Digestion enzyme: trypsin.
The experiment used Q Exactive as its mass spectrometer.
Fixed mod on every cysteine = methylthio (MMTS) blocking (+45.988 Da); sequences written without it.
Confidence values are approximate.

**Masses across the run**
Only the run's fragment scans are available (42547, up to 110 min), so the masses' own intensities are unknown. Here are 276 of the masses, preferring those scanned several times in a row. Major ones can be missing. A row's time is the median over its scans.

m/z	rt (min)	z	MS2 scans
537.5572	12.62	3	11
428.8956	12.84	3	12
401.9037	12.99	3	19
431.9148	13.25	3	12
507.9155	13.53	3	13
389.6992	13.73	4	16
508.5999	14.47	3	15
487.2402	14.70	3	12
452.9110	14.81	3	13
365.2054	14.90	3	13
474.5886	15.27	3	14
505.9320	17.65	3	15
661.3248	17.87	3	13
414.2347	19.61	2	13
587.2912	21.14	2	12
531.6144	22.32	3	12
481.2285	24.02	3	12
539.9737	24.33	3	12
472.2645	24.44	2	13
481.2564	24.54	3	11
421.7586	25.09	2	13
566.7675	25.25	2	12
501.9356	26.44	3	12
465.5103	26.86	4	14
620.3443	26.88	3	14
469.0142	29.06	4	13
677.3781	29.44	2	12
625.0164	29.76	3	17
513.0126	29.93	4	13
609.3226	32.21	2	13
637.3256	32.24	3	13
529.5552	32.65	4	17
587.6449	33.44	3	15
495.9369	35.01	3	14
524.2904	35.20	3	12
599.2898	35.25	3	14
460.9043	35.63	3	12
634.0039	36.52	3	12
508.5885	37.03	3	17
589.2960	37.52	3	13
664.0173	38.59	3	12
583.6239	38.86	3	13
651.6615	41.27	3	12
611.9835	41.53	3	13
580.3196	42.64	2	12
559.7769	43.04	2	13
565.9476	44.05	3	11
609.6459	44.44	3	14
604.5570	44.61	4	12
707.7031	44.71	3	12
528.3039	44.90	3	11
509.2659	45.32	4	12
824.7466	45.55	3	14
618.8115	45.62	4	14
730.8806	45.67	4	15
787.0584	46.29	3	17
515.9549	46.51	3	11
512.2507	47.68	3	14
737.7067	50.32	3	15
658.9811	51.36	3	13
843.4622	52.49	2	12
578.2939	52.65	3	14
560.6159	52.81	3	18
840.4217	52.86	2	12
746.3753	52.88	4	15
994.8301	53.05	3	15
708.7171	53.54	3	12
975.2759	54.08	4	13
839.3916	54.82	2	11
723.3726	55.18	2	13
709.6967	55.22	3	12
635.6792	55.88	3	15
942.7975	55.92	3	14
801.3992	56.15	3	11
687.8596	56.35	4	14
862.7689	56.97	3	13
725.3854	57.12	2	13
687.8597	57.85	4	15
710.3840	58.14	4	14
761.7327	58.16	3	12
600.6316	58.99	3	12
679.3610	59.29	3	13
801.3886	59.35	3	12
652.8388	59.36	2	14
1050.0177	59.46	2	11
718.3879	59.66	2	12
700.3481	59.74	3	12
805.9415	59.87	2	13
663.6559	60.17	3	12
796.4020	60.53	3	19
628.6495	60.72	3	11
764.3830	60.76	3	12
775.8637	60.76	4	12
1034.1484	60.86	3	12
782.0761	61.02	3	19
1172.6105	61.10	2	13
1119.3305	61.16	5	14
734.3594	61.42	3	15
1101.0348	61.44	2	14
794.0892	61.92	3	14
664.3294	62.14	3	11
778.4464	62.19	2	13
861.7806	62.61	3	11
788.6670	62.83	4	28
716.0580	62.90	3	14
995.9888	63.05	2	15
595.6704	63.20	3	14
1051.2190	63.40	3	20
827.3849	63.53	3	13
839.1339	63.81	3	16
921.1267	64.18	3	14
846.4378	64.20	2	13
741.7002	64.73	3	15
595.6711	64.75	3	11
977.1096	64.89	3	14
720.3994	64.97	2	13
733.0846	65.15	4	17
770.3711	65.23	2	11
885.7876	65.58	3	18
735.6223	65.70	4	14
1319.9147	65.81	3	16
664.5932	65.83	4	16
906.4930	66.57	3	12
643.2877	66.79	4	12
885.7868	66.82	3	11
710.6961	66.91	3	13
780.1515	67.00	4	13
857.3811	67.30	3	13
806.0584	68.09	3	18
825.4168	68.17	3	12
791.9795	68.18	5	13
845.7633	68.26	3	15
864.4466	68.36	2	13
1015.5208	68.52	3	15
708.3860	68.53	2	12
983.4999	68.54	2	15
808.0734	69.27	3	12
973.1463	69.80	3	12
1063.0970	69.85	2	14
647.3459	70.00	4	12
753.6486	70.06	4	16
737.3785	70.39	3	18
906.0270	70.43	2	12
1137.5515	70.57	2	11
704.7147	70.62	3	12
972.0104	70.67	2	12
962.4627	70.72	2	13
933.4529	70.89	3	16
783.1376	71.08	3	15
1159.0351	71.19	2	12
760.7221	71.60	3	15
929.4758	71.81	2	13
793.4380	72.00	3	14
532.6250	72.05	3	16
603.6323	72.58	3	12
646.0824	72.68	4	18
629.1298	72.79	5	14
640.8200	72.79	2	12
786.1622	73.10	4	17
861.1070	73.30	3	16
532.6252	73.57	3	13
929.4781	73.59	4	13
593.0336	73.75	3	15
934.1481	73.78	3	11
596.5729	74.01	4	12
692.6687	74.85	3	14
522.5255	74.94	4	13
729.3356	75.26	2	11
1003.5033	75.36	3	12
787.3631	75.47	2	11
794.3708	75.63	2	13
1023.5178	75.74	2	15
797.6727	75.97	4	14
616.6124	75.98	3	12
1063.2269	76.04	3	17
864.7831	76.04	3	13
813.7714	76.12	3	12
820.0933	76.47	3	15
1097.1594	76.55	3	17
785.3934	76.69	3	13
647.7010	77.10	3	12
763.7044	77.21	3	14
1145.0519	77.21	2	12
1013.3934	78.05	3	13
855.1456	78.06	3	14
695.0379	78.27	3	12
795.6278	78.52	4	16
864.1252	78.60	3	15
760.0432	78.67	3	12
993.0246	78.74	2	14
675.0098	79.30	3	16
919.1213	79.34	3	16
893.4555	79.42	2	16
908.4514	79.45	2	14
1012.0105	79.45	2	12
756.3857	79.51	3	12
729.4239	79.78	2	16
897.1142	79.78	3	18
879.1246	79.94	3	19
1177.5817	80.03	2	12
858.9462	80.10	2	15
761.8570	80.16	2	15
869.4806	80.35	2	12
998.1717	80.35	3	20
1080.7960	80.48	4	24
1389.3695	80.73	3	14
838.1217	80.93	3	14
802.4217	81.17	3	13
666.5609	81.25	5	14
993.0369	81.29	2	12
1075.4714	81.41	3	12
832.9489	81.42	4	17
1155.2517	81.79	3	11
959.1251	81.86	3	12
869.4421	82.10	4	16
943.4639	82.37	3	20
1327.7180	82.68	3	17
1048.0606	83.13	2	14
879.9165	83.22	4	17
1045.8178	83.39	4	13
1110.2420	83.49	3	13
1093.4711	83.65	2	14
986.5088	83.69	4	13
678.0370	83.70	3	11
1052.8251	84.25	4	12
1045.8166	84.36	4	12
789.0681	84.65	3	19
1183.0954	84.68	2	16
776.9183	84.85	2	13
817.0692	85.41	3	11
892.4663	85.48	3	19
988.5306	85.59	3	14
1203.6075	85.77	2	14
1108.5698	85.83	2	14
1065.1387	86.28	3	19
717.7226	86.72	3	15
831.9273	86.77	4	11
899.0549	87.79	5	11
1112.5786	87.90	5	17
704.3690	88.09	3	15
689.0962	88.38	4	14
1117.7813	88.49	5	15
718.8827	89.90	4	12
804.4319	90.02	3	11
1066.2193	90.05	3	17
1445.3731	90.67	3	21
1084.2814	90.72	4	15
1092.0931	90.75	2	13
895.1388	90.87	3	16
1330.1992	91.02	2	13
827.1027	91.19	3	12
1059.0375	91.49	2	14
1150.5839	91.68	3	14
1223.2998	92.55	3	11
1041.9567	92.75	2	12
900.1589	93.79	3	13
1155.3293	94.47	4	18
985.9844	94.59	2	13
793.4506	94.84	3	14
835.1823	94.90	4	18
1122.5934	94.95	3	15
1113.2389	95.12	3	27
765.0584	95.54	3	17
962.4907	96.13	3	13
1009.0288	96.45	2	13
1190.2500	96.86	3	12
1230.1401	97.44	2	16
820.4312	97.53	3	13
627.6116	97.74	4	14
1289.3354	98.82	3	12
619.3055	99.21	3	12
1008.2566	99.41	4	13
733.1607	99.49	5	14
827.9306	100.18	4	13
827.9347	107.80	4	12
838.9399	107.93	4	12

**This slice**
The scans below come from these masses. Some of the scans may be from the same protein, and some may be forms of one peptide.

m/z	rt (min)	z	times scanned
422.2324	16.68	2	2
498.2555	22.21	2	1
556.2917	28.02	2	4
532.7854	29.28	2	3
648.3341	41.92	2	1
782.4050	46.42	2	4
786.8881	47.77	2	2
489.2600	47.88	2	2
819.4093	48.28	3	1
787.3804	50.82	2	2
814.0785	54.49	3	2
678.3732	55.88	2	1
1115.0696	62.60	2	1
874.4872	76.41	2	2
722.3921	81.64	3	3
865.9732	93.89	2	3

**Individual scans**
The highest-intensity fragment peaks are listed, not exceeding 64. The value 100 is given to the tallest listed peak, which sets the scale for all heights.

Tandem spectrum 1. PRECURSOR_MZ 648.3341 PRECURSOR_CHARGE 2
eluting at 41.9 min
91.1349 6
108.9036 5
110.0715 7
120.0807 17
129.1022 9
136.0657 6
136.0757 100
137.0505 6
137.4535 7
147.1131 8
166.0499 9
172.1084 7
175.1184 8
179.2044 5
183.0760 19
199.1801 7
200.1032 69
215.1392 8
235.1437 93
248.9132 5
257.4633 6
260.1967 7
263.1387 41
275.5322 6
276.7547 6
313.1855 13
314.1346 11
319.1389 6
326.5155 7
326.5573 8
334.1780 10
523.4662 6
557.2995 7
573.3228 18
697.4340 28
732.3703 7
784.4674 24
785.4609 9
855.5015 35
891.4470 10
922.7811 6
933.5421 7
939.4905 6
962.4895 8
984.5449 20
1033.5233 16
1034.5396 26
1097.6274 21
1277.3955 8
Peptide candidates: {"YVAAGFNPTDLK": 0.99}
Explained peaks: immonium F at 120.0807, y1-H2O at 129.1022, immonium Y at 136.0757, y1 at 147.1131, a2 at 235.1437, y2 at 260.1967, b2 at 263.1387, internal-PTD at 314.1346, internal-GFN at 319.1389, b3 at 334.1780, y5 at 573.3228, y8 at 891.4470, y9 at 962.4895, y10 at 1033.5233
Likely co-fragmented peptide: AQLEASPLAQLR, 2+, precursor 648.87. Ions: y1 at 175.1184, b2 at 200.1032, b3 at 313.1855, y6 at 697.4340, y7 at 784.4674, y8 at 855.5015, y9 at 984.5449, y10 at 1097.6274

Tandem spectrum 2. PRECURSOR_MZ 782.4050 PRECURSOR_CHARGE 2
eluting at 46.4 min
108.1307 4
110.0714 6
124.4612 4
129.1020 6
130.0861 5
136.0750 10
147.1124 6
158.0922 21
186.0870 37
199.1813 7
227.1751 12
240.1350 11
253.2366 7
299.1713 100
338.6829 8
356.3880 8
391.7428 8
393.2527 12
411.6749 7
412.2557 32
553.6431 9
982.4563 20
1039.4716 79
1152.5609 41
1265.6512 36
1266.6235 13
Peptide candidates: {"NAILLGGSSDNEFVK": 0.99}
Explained peaks: y1-H2O at 129.1020, y1-NH3 at 130.0861, y1 at 147.1124, a2 at 158.0922, b2 at 186.0870, internal-IL-CO at 199.1813, internal-IL at 227.1751, b3 at 299.1713, y3 at 393.2527, b4 at 412.2557, y9 at 982.4563, y10 at 1039.4716, y11 at 1152.5609, y12 at 1265.6512

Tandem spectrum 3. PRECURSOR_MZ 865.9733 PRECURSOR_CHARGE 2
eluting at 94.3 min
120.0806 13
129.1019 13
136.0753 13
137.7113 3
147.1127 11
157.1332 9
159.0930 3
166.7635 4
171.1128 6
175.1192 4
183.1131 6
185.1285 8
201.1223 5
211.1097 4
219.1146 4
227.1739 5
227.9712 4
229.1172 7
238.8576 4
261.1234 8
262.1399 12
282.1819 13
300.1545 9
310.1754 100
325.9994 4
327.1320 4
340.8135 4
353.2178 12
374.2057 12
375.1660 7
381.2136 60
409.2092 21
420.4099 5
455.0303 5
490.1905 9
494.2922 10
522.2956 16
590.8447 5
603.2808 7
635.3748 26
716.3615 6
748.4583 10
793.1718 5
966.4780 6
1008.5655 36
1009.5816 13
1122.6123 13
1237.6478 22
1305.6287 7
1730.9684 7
Peptide candidates: {"(pyro)-QVVALDNPYILLFDK": 0.99}
Explained peaks: immonium F at 120.0806, y1-H2O at 129.1019, immonium Y at 136.0753, y1 at 147.1127, internal-AL-CO at 157.1332, internal-VA at 171.1128, a2 at 183.1131, internal-AL at 185.1285, internal-LD-CO at 201.1223, b2 at 211.1097, internal-IL at 227.1739, internal-LD at 229.1172, internal-PY at 261.1234, y2 at 262.1399, a3 at 282.1819, internal-ALD at 300.1545, b3 at 310.1754, internal-DNP at 327.1320, a4 at 353.2178, internal-PYI at 374.2057, internal-NPY at 375.1660, b4 at 381.2136, y3 at 409.2092, internal-DNPY at 490.1905, b5 at 494.2922, y4 at 522.2956, y5 at 635.3748, y6 at 748.4583, y8 at 1008.5655, y9 at 1122.6123, y10 at 1237.6478

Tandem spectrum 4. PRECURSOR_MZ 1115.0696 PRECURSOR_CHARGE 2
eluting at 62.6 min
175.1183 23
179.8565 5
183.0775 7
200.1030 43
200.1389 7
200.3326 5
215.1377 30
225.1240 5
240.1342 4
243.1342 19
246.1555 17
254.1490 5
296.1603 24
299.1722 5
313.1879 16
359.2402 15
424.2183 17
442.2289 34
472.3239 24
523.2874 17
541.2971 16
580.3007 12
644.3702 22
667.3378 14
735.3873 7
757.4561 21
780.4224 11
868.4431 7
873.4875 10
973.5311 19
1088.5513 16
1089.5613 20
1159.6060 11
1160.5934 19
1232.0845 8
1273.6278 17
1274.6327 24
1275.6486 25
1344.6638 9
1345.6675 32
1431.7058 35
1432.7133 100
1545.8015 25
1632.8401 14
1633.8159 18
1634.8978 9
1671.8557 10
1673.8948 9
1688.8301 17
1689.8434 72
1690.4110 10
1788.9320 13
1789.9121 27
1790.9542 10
Peptide candidates: {"EIAQVGSISANADTDIGDIIAR": 0.99}
Explained peaks: y1 at 175.1183, internal-AQ at 200.1030, a2 at 215.1377, b2-H2O at 225.1240, b2 at 243.1342, y2 at 246.1555, b3-H2O at 296.1603, internal-AQV at 299.1722, internal-IAQ at 313.1879, y3 at 359.2402, b4-H2O at 424.2183, b4 at 442.2289, y4 at 472.3239, b5-H2O at 523.2874, b5 at 541.2971, y11^2 at 580.3007, y6 at 644.3702, b7-H2O at 667.3378, y7 at 757.4561, b8-H2O at 780.4224, b9-NH3 at 868.4431, y9 at 973.5311, y10 at 1088.5513, y10 isotope at 1089.5613, y11 at 1159.6060, y12 at 1273.6278, y12 isotope at 1274.6327, y13 at 1344.6638, y14 at 1431.7058, y17 at 1688.8301

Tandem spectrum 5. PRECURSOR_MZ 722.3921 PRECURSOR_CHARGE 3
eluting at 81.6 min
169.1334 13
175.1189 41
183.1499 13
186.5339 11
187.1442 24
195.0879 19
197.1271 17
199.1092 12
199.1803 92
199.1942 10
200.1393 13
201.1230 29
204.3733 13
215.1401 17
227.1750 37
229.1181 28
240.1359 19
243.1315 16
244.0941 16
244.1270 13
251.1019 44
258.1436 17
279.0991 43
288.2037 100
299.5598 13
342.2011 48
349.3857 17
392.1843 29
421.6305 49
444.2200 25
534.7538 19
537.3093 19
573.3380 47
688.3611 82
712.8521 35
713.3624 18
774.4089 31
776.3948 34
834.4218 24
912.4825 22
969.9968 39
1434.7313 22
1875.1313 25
Peptide candidates: {"IIDYILDEFNKIN(deam)GIDLR": 0.90}
Explained peaks: y1 at 175.1189, a2 at 199.1803, internal-ID-CO at 201.1230, b2 at 227.1750, internal-ID at 229.1181, internal-DY-CO at 251.1019, internal-DY at 279.0991, y2 at 288.2037, b3 at 342.2011, internal-IDY at 392.1843, y5 at 573.3380, y6 at 688.3611, y13^2 at 774.4089, y15^2 at 912.4825, y16^2 at 969.9968, y12 at 1434.7313

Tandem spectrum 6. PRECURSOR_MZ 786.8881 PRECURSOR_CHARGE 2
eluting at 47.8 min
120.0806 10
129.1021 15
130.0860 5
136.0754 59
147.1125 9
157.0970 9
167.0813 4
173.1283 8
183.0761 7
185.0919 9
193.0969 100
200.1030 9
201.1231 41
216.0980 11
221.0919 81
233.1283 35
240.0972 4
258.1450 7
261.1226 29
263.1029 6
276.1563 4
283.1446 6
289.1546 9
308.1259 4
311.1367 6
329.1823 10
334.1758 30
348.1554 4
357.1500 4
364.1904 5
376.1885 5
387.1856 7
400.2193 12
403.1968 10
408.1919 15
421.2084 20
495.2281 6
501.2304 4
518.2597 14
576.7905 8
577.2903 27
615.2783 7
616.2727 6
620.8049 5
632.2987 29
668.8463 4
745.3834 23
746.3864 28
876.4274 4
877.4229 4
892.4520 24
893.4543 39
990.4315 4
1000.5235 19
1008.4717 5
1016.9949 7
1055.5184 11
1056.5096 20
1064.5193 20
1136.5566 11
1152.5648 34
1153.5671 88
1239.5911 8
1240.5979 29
Peptide candidates: {"GYLSPYFINNQEK": 0.99}
Explained peaks: immonium F at 120.0806, y1-H2O at 129.1021, y1-NH3 at 130.0860, immonium Y at 136.0754, y1 at 147.1125, internal-SP-CO at 157.0970, internal-SP-H2O at 167.0813, internal-LS-CO at 173.1283, internal-SP at 185.0919, a2 at 193.0969, internal-LS at 201.1231, b2 at 221.0919, internal-PY-CO at 233.1283, y2-H2O at 258.1450, internal-PY at 261.1226, y2 at 276.1563, internal-YF-CO at 283.1446, internal-YF at 311.1367, b3 at 334.1758, internal-SPY at 348.1554, internal-NNQ at 357.1500, y6-H2O^2 at 364.1904, y3-NH3 at 387.1856, b4-H2O at 403.1968, internal-PYF at 408.1919, b4 at 421.2084, y4-NH3 at 501.2304, b5 at 518.2597, y9^2 at 576.7905, y5-NH3 at 615.2783, y5 at 632.2987, y6 at 745.3834, y7 at 892.4520, b9 at 1055.5184, y9 at 1152.5648, y10 at 1239.5911

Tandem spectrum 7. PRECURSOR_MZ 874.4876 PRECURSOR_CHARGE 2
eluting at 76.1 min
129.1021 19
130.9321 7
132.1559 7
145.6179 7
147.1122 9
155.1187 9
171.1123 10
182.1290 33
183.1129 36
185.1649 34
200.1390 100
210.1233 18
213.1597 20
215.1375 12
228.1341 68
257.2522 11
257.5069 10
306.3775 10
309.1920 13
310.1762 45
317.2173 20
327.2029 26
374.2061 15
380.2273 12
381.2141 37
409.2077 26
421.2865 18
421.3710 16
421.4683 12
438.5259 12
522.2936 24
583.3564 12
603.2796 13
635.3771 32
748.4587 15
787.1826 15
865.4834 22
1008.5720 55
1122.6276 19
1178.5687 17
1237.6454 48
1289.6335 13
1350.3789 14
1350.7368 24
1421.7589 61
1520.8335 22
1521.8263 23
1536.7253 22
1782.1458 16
Against scan 3, this peptide measures about 17.03 Da heavier. Shared peaks include scan 3's y1, y3, y4, y5, y6, y8, y9 and y10. Moved by the same mass: that scan's b2 to 228.1341, b3 to 327.2029.
Peptide candidates: {"QVVALDNPYILLFDK": 0.99}
Explained peaks: y1-H2O at 129.1021, y1 at 147.1122, internal-VA at 171.1123, a2 at 200.1390, b2-H2O at 210.1233, b2 at 228.1341, b3-H2O at 309.1920, b3-NH3 at 310.1762, b3 at 327.2029, internal-PYI at 374.2061, b4-H2O at 380.2273, b4-NH3 at 381.2141, y3 at 409.2077, y4 at 522.2936, y5 at 635.3771, y6 at 748.4587, precursor-H2O^2 at 865.4834, y8 at 1008.5720, y9 at 1122.6276, y10 at 1237.6454, y11 at 1350.7368, y12 at 1421.7589, y13 at 1520.8335, y13 isotope at 1521.8263

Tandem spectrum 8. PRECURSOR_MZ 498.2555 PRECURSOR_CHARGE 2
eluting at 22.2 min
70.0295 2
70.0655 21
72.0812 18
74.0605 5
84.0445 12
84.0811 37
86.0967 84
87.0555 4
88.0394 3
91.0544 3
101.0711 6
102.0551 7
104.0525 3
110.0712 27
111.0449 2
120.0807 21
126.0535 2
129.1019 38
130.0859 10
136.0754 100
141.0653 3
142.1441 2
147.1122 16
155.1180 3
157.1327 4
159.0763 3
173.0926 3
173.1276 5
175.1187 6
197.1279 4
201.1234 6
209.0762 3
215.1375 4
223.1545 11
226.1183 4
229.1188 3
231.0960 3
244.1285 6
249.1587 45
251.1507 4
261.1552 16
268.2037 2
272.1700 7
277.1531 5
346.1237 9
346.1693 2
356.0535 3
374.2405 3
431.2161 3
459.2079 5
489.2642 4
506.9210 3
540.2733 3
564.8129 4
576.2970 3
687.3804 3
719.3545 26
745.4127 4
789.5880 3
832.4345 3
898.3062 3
Peptide candidates: {"YLTEDINK": 0.99}
Explained peaks: immonium T at 74.0605, immonium E-H2O at 84.0445, immonium K-NH3 at 84.0811, immonium L/I at 86.0967, immonium N at 87.0555, immonium D at 88.0394, immonium E at 102.0551, y1-H2O at 129.1019, y1-NH3 at 130.0859, immonium Y at 136.0754, y1 at 147.1122, internal-LT-H2O at 197.1279, internal-DI-CO at 201.1234, internal-LT at 215.1375, internal-DI at 229.1188, internal-TE at 231.0960, y2-NH3 at 244.1285, a2 at 249.1587, y2 at 261.1552, b2 at 277.1531, internal-TED at 346.1237, y3 at 374.2405, internal-LTED at 459.2079, y4 at 489.2642, y6 at 719.3545, y7 at 832.4345

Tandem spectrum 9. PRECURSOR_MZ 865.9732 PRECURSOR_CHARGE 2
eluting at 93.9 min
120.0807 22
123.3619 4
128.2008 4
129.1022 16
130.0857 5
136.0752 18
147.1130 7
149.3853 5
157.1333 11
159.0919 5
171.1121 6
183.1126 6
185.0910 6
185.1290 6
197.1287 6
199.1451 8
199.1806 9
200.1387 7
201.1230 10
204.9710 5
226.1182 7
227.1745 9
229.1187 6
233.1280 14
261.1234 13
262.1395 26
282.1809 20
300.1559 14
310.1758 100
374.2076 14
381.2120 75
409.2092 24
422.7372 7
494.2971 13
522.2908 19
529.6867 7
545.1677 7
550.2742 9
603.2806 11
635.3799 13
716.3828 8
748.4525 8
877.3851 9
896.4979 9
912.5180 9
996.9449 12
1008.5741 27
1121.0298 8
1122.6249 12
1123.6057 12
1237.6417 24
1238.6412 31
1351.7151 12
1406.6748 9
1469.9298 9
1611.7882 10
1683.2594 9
The same precursor as scan 3 and at about the same time. The peaks in common include scan 3's y2, y3, y4, y5, y6, y8, y9 and y10.
Peptide candidates: {"(pyro)-QVVALDNPYILLFDK": 0.99}
Explained peaks: immonium F at 120.0807, y1-H2O at 129.1022, y1-NH3 at 130.0857, immonium Y at 136.0752, y1 at 147.1130, internal-AL-CO at 157.1333, internal-VA at 171.1121, a2 at 183.1126, internal-AL at 185.1290, internal-VV at 199.1451, internal-IL-CO at 199.1806, internal-LD-CO at 201.1230, internal-IL at 227.1745, internal-LD at 229.1187, internal-PY-CO at 233.1280, internal-PY at 261.1234, y2 at 262.1395, a3 at 282.1809, internal-ALD at 300.1559, b3 at 310.1758, internal-PYI at 374.2076, b4 at 381.2120, y3 at 409.2092, b5 at 494.2971, y4 at 522.2908, y5 at 635.3799, y6 at 748.4525, y8 at 1008.5741, y9 at 1122.6249, y10 at 1237.6417, y10 isotope at 1238.6412

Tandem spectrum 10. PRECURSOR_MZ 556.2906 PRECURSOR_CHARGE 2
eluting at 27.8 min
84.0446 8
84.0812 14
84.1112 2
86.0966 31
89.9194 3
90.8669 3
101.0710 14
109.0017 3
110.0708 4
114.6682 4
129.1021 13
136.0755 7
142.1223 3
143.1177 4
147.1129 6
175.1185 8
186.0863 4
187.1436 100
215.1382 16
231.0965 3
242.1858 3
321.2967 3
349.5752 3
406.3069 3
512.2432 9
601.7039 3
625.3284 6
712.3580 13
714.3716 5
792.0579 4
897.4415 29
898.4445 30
Peptide candidates: {"TIGQSLSSYR": 0.99}
Explained peaks: immonium Q-NH3 at 84.0446, immonium L/I at 86.0966, immonium Q at 101.0710, immonium Y at 136.0755, y1 at 175.1185, internal-GQ at 186.0863, a2 at 187.1436, b2 at 215.1382, y4 at 512.2432, y5 at 625.3284, y6 at 712.3580, y8 at 897.4415, y8 isotope at 898.4445

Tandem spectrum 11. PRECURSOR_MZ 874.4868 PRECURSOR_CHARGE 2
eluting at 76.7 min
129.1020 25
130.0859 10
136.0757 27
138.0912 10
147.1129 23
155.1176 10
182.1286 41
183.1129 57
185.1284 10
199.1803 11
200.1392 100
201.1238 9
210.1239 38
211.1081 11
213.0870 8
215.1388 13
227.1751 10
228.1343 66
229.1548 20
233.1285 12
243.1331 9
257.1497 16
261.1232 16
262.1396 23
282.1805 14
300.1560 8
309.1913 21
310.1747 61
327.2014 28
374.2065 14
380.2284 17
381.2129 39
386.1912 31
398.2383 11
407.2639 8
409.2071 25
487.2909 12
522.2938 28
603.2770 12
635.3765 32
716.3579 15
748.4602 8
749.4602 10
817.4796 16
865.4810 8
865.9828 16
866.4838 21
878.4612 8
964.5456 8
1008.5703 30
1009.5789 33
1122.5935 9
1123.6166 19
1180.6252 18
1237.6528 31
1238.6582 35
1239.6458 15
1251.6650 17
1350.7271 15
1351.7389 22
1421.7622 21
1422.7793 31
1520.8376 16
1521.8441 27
Same precursor as scan 7. Recurring here: scan 7's y4, y5, y6, y8, y10, y11, y12 and y13.
Peptide candidates: {"QVVALDNPYILLFDK": 0.99}
Explained peaks: y1-H2O at 129.1020, y1-NH3 at 130.0859, immonium Y at 136.0757, y1 at 147.1129, internal-AL at 185.1284, internal-IL-CO at 199.1803, a2 at 200.1392, b2-H2O at 210.1239, b2-NH3 at 211.1081, internal-IL at 227.1751, b2 at 228.1343, internal-PY-CO at 233.1285, internal-PY at 261.1232, y2 at 262.1396, internal-ALD at 300.1560, b3-H2O at 309.1913, b3-NH3 at 310.1747, b3 at 327.2014, internal-PYI at 374.2065, b4-H2O at 380.2284, b4-NH3 at 381.2129, b4 at 398.2383, y3 at 409.2071, internal-PYIL at 487.2909, y4 at 522.2938, y5 at 635.3765, y6 at 748.4602, precursor-H2O^2 at 865.4810, precursor-NH3^2 at 865.9828, precursor-NH3^2 isotope at 866.4838, y8 at 1008.5703, y8 isotope at 1009.5789, y10 at 1237.6528, y10 isotope at 1238.6582, y11 at 1350.7271, y11 isotope at 1351.7389, y12 at 1421.7622, y13 at 1520.8376, y13 isotope at 1521.8441

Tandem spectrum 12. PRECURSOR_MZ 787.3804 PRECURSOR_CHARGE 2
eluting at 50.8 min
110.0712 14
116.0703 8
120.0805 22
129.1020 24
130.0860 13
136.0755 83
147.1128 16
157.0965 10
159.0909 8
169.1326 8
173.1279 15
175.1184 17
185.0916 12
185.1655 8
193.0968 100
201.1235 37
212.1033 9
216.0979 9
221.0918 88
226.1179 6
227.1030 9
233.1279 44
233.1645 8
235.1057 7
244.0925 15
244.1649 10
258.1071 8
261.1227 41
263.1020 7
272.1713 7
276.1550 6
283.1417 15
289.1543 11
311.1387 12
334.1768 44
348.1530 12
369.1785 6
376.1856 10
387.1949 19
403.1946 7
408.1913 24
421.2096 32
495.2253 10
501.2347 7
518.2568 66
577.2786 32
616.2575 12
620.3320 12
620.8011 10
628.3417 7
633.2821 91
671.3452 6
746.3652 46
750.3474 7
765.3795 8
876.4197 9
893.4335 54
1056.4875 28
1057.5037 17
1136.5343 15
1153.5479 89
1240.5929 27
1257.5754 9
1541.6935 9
Compared with scan 6, this peptide measures about 0.98 Da heavier. Recurring here: scan 6's b2, b3, b4, b5, y1 and y2. Shifted by that mass: scan 6's b9 to 1056.4875, y5 to 633.2821, y6 to 746.3652, y7 to 893.4335, y9 to 1153.5479.
Peptide candidates: {"GYLSPYFIN(deam)NQEK": 0.98}
Explained peaks: immonium F at 120.0805, y1-H2O at 129.1020, y1-NH3 at 130.0860, immonium Y at 136.0755, y1 at 147.1128, internal-SP-CO at 157.0965, internal-LS-CO at 173.1279, internal-SP at 185.0916, a2 at 193.0968, internal-LS at 201.1235, b2 at 221.0918, internal-PY-CO at 233.1279, internal-QE at 258.1071, internal-PY at 261.1227, y2 at 276.1550, internal-YF-CO at 283.1417, internal-YF at 311.1387, b3 at 334.1768, internal-SPY at 348.1530, internal-FIN(deam) at 376.1856, b4-H2O at 403.1946, internal-PYF at 408.1913, b4 at 421.2096, internal-SPYF at 495.2253, y4-NH3 at 501.2347, b5 at 518.2568, y9^2 at 577.2786, y5-NH3 at 616.2575, y10^2 at 620.8011, y5 at 633.2821, y6 at 746.3652, y12-NH3^2 at 750.3474, y7-NH3 at 876.4197, y7 at 893.4335, b9 at 1056.4875, y9-NH3 at 1136.5343, y9 at 1153.5479, y10 at 1240.5929

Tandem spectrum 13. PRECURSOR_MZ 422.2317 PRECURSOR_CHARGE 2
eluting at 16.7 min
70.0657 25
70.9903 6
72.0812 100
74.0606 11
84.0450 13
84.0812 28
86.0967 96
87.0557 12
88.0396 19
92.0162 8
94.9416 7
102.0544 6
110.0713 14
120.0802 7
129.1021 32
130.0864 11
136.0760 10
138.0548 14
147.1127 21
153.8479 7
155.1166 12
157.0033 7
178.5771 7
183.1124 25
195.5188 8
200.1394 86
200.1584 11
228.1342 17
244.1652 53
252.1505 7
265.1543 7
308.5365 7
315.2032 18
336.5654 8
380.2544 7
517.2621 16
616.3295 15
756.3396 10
Peptide candidates: {"NLVDSAPK": 0.99}
Explained peaks: immonium P at 70.0657, immonium V at 72.0812, immonium K-NH3 at 84.0812, immonium L/I at 86.0967, a1 at 87.0557, immonium D at 88.0396, y1-H2O at 129.1021, y1-NH3 at 130.0864, y1 at 147.1127, a2 at 200.1394, b2 at 228.1342, y2 at 244.1652, y3 at 315.2032, y5 at 517.2621, y6 at 616.3295

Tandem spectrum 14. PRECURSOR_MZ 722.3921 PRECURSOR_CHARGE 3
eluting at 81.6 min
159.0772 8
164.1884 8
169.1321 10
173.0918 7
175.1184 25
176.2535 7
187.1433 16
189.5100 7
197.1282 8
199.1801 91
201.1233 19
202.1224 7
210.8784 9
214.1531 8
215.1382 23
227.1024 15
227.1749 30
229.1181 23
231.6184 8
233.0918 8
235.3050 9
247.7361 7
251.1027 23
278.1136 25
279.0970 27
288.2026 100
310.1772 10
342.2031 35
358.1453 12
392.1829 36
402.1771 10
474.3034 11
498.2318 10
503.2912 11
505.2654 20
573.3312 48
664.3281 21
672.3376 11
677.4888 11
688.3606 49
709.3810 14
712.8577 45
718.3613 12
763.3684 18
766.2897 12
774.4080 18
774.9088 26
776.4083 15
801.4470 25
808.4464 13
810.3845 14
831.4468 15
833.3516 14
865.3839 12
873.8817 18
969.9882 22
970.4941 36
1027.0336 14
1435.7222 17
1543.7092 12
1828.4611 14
Same precursor as scan 5 and at about the same time. Recurring here: that scan's b2, b3, y1, y2, y5, y6, y13^2 and y16^2.
Peptide candidates: {"IIDYILDEFNKIN(deam)GIDLR": 0.90}
Explained peaks: y1 at 175.1184, a2 at 199.1801, b2 at 227.1749, y2 at 288.2026, b3 at 342.2031, internal-IDY at 392.1829, b4 at 505.2654, y5 at 573.3312, y6 at 688.3606, y13^2 at 774.4080, y13^2 isotope at 774.9088, y7 at 801.4470, y16^2 at 969.9882, y16^2 isotope at 970.4941

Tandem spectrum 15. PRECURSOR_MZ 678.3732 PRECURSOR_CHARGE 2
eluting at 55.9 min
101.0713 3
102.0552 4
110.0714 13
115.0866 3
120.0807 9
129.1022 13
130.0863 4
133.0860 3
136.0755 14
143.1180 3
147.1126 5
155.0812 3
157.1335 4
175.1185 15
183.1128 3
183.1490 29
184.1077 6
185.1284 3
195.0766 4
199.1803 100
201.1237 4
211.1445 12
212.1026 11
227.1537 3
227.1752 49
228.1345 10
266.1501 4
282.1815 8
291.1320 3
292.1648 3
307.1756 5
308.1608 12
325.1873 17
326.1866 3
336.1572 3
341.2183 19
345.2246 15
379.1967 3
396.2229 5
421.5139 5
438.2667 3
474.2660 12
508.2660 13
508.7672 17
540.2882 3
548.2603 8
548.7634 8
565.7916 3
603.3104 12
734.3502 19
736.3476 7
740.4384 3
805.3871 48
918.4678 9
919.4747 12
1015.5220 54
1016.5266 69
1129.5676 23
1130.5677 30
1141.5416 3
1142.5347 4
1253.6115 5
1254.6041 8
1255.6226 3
Peptide candidates: {"LINPIAMEEGLR": 0.99}
Explained peaks: immonium E at 102.0552, internal-IA-CO at 157.1335, y1 at 175.1185, internal-PI-CO at 183.1490, internal-NP-CO at 184.1077, internal-IA at 185.1284, a2 at 199.1803, internal-PI at 211.1445, internal-NP at 212.1026, b2 at 227.1752, internal-IN at 228.1345, internal-PIA at 282.1815, internal-INP at 325.1873, b3 at 341.2183, y3 at 345.2246, internal-NPIA at 396.2229, b4 at 438.2667, y4 at 474.2660, y9^2 at 508.2660, y5 at 603.3104, y6 at 734.3502, y7 at 805.3871, y8 at 918.4678, y9 at 1015.5220, y9 isotope at 1016.5266, y10 at 1129.5676, y10 isotope at 1130.5677

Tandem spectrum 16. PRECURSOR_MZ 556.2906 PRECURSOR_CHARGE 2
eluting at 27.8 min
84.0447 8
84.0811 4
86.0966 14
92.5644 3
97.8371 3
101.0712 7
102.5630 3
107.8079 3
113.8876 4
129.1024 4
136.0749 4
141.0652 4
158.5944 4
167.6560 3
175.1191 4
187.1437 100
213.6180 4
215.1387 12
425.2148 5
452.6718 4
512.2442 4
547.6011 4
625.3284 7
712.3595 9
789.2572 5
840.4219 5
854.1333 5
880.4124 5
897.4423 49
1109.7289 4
Same precursor as scan 10 and at about the same time. Shared peaks include scan 10's b2, y1, y4, y5, y6 and y8.
Peptide candidates: {"TIGQSLSSYR": 0.99}
Explained peaks: immonium Q-NH3 at 84.0447, immonium L/I at 86.0966, immonium Q at 101.0712, immonium Y at 136.0749, y1 at 175.1191, a2 at 187.1437, b2 at 215.1387, y3 at 425.2148, y4 at 512.2442, y5 at 625.3284, y6 at 712.3595, y7 at 840.4219, y8-NH3 at 880.4124, y8 at 897.4423

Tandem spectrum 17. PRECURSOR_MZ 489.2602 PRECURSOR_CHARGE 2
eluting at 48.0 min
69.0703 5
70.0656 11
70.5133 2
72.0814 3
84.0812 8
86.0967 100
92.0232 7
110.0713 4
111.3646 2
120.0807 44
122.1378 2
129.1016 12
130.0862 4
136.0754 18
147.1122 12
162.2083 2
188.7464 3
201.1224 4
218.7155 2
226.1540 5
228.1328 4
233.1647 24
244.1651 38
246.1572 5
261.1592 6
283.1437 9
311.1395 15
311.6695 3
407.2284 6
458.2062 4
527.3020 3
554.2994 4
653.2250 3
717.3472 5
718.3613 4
Peptide candidates: {"IFYFYPK": 0.99}
Explained peaks: immonium P at 70.0656, immonium K-NH3 at 84.0812, immonium L/I at 86.0967, immonium F at 120.0807, y1-H2O at 129.1016, y1-NH3 at 130.0862, immonium Y at 136.0754, y1 at 147.1122, y2-H2O at 226.1540, a2 at 233.1647, y2 at 244.1651, b2 at 261.1592, internal-FY-CO at 283.1437, internal-FY at 311.1395, y3 at 407.2284, internal-FYF at 458.2062, y4 at 554.2994

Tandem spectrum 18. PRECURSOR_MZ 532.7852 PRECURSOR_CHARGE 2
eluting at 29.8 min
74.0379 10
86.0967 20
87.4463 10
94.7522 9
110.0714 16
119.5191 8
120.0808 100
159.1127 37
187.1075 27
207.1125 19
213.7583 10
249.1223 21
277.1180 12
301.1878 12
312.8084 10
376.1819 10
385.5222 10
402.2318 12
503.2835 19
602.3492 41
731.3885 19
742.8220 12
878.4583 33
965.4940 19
Peptide candidates: {"VSFEVTTGPK": 0.99}
Explained peaks: immonium F at 120.0808, a2 at 159.1127, b2 at 187.1075, internal-FE-CO at 249.1223, internal-FE at 277.1180, y3 at 301.1878, y4 at 402.2318, y5 at 503.2835, y6 at 602.3492, y7 at 731.3885, y8 at 878.4583, y9 at 965.4940

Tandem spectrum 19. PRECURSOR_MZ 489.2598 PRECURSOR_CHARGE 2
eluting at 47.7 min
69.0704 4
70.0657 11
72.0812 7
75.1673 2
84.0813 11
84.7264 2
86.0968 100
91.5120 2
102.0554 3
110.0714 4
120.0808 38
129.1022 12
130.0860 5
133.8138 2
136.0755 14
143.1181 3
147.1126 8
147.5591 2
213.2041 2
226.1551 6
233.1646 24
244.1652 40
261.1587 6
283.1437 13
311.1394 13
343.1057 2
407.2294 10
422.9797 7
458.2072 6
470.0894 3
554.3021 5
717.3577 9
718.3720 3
The same precursor as scan 17 and at about the same time. Recurring here: that scan's b2, y1, y2, y3 and y4.
Peptide candidates: {"IFYFYPK": 0.99}
Explained peaks: immonium P at 70.0657, immonium K-NH3 at 84.0813, immonium L/I at 86.0968, immonium F at 120.0808, y1-H2O at 129.1022, y1-NH3 at 130.0860, immonium Y at 136.0755, y1 at 147.1126, y2-H2O at 226.1551, a2 at 233.1646, y2 at 244.1652, b2 at 261.1587, internal-FY-CO at 283.1437, internal-FY at 311.1394, y3 at 407.2294, internal-FYF at 458.2072, y4 at 554.3021, y5 at 717.3577

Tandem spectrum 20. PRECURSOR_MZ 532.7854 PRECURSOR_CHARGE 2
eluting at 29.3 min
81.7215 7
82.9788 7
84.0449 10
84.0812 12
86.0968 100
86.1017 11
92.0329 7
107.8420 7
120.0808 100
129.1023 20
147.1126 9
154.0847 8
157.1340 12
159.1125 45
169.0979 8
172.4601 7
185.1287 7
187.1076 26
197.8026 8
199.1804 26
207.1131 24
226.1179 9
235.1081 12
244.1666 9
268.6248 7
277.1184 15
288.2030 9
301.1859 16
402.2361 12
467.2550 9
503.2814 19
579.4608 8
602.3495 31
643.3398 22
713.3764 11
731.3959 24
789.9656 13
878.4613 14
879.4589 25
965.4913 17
Same precursor as scan 18. Recurring here: that scan's b2, y3, y4, y5, y6, y7, y8 and y9.
Peptide candidates: {"VSFEVTTGPK": 0.99}
Explained peaks: immonium E-H2O at 84.0449, immonium K-NH3 at 84.0812, immonium F at 120.0808, y1-H2O at 129.1023, y1 at 147.1126, a2 at 159.1125, b2-H2O at 169.0979, b2 at 187.1076, internal-SF-CO at 207.1131, internal-SF at 235.1081, y2 at 244.1666, internal-FE at 277.1184, y3 at 301.1859, y4 at 402.2361, y5 at 503.2814, y6 at 602.3495, y7-H2O at 713.3764, y7 at 731.3959, y8 at 878.4613, y9 at 965.4913

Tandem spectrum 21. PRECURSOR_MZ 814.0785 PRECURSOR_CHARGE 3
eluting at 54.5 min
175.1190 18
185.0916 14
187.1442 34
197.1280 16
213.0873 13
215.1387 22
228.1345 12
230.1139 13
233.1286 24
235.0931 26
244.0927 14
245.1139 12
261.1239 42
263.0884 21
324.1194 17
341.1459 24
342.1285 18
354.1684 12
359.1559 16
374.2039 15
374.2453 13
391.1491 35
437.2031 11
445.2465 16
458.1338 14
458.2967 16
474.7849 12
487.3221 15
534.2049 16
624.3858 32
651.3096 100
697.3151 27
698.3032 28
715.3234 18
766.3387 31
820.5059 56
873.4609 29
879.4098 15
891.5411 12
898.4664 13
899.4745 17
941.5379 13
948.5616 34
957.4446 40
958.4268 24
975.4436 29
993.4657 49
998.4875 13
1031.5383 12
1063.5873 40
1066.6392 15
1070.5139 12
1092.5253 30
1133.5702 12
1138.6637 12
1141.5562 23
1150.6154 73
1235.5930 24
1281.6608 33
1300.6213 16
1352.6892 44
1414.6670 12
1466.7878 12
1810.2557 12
Peptide candidates: {"QTEINEPYIAMSN(deam)GAPVHLNLK": 0.99}
Explained peaks: internal-PV at 197.1280, b2-NH3 at 213.0873, internal-IN at 228.1345, b2 at 230.1139, internal-PY-CO at 233.1286, internal-NE at 244.0927, internal-PY at 261.1239, b3-H2O at 341.1459, b3-NH3 at 342.1285, b3 at 359.1559, internal-PYI at 374.2039, y3 at 374.2453, internal-PYIA at 445.2465, y9^2 at 474.7849, y4 at 487.3221, y5 at 624.3858, b6-H2O at 697.3151, b6-NH3 at 698.3032, b6 at 715.3234, y7 at 820.5059, y8 at 891.5411, y9 at 948.5616, b8-H2O at 957.4446, b8-NH3 at 958.4268, b8 at 975.4436, y10 at 1063.5873, b9-H2O at 1070.5139, b10-H2O at 1141.5562, y11 at 1150.6154, y12 at 1281.6608, y13 at 1352.6892

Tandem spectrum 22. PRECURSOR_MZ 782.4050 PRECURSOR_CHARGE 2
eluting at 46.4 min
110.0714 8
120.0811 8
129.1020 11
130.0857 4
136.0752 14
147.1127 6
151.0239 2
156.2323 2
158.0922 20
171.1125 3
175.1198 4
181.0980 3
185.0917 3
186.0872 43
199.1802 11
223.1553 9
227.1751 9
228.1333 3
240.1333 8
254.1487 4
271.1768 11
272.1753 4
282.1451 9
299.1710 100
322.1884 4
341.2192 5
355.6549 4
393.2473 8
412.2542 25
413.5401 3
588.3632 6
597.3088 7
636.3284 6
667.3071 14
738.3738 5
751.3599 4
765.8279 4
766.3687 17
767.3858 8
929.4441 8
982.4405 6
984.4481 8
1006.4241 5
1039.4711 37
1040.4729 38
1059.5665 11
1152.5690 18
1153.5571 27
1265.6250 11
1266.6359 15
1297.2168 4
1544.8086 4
Same precursor as scan 2 and at about the same time. The peaks in common include that scan's b3, b4, y1, y3, y9, y10, y11 and y12.
Peptide candidates: {"NAILLGGSSDNEFVK": 0.99}
Explained peaks: immonium F at 120.0811, y1-H2O at 129.1020, y1-NH3 at 130.0857, y1 at 147.1127, a2 at 158.0922, internal-LG at 171.1125, b2 at 186.0872, internal-IL-CO at 199.1802, internal-IL at 227.1751, internal-LGG at 228.1333, a3 at 271.1768, b3-NH3 at 282.1451, b3 at 299.1710, internal-LLGG at 341.2192, y3 at 393.2473, b4 at 412.2542, y5 at 636.3284, y6 at 751.3599, y9 at 982.4405, y10 at 1039.4711, y10 isotope at 1040.4729, y11 at 1152.5690, b12-H2O at 1153.5571, y12 at 1265.6250, y12 isotope at 1266.6359

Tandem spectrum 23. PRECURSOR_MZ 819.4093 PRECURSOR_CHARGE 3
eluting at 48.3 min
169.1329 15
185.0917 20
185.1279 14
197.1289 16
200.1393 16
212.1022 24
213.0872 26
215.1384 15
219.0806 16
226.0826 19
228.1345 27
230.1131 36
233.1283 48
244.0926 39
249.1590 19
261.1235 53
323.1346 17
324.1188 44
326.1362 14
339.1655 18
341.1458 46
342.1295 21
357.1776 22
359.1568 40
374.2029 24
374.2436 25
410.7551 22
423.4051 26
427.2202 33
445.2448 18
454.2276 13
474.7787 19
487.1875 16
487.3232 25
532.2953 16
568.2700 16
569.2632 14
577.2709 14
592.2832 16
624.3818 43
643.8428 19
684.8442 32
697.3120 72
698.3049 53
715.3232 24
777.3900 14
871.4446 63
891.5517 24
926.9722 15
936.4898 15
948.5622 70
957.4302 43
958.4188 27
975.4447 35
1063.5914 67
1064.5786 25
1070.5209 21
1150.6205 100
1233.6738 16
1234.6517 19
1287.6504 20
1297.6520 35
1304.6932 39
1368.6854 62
Against scan 21, the neutral mass is about 15.99 Da heavier. Recurring here: that scan's y3, y4, y5, y8, y9, y9^2, y10 and y11. Shifted by that mass: scan 21's y12 to 1297.6520, y13 to 1368.6854.
Peptide candidates: {"QTEINEPYIAM(ox)SN(deam)GAPVHLNLK": 0.98}
Explained peaks: internal-PV-CO at 169.1329, internal-IA at 185.1279, internal-PV at 197.1289, internal-IN-CO at 200.1393, b2-H2O at 212.1022, b2-NH3 at 213.0872, internal-AM(ox) at 219.0806, internal-NE-H2O at 226.0826, internal-IN at 228.1345, b2 at 230.1131, internal-PY-CO at 233.1283, internal-NE at 244.0926, internal-PY at 261.1235, internal-EIN-H2O at 339.1655, b3-H2O at 341.1458, b3-NH3 at 342.1295, internal-EIN at 357.1776, b3 at 359.1568, y3 at 374.2436, y7^2 at 410.7551, internal-PYIA at 445.2448, b4-H2O at 454.2276, y9^2 at 474.7787, y4 at 487.3232, y10^2 at 532.2953, b5-H2O at 568.2700, b5-NH3 at 569.2632, internal-PYIAM(ox) at 592.2832, y5 at 624.3818, y13^2 at 684.8442, b6-H2O at 697.3120, b6-NH3 at 698.3049, b6 at 715.3232, y16^2 at 871.4446, y8 at 891.5517, y17-H2O^2 at 926.9722, y9 at 948.5622, b8-H2O at 957.4302, b8-NH3 at 958.4188, b8 at 975.4447, y10 at 1063.5914, b9-H2O at 1070.5209, y11 at 1150.6205, y12 at 1297.6520, y13-CH4SO at 1304.6932, y13 at 1368.6854

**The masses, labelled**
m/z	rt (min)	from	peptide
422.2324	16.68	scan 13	NLVDSAPK
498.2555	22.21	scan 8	YLTEDINK
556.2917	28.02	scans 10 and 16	TIGQSLSSYR
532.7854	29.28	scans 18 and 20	VSFEVTTGPK
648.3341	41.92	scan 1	YVAAGFNPTDLK
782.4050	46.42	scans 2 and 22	NAILLGGSSDNEFVK
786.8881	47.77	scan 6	GYLSPYFINNQEK
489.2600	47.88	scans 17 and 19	IFYFYPK
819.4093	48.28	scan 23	QTEINEPYIAM(ox)SN(deam)GAPVHLNLK
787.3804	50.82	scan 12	GYLSPYFIN(deam)NQEK
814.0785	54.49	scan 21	QTEINEPYIAMSN(deam)GAPVHLNLK
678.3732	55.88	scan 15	LINPIAMEEGLR
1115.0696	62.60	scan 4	EIAQVGSISANADTDIGDIIAR
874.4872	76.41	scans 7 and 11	QVVALDNPYILLFDK
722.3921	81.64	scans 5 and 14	IIDYILDEFNKIN(deam)GIDLR
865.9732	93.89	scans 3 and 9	(pyro)-QVVALDNPYILLFDK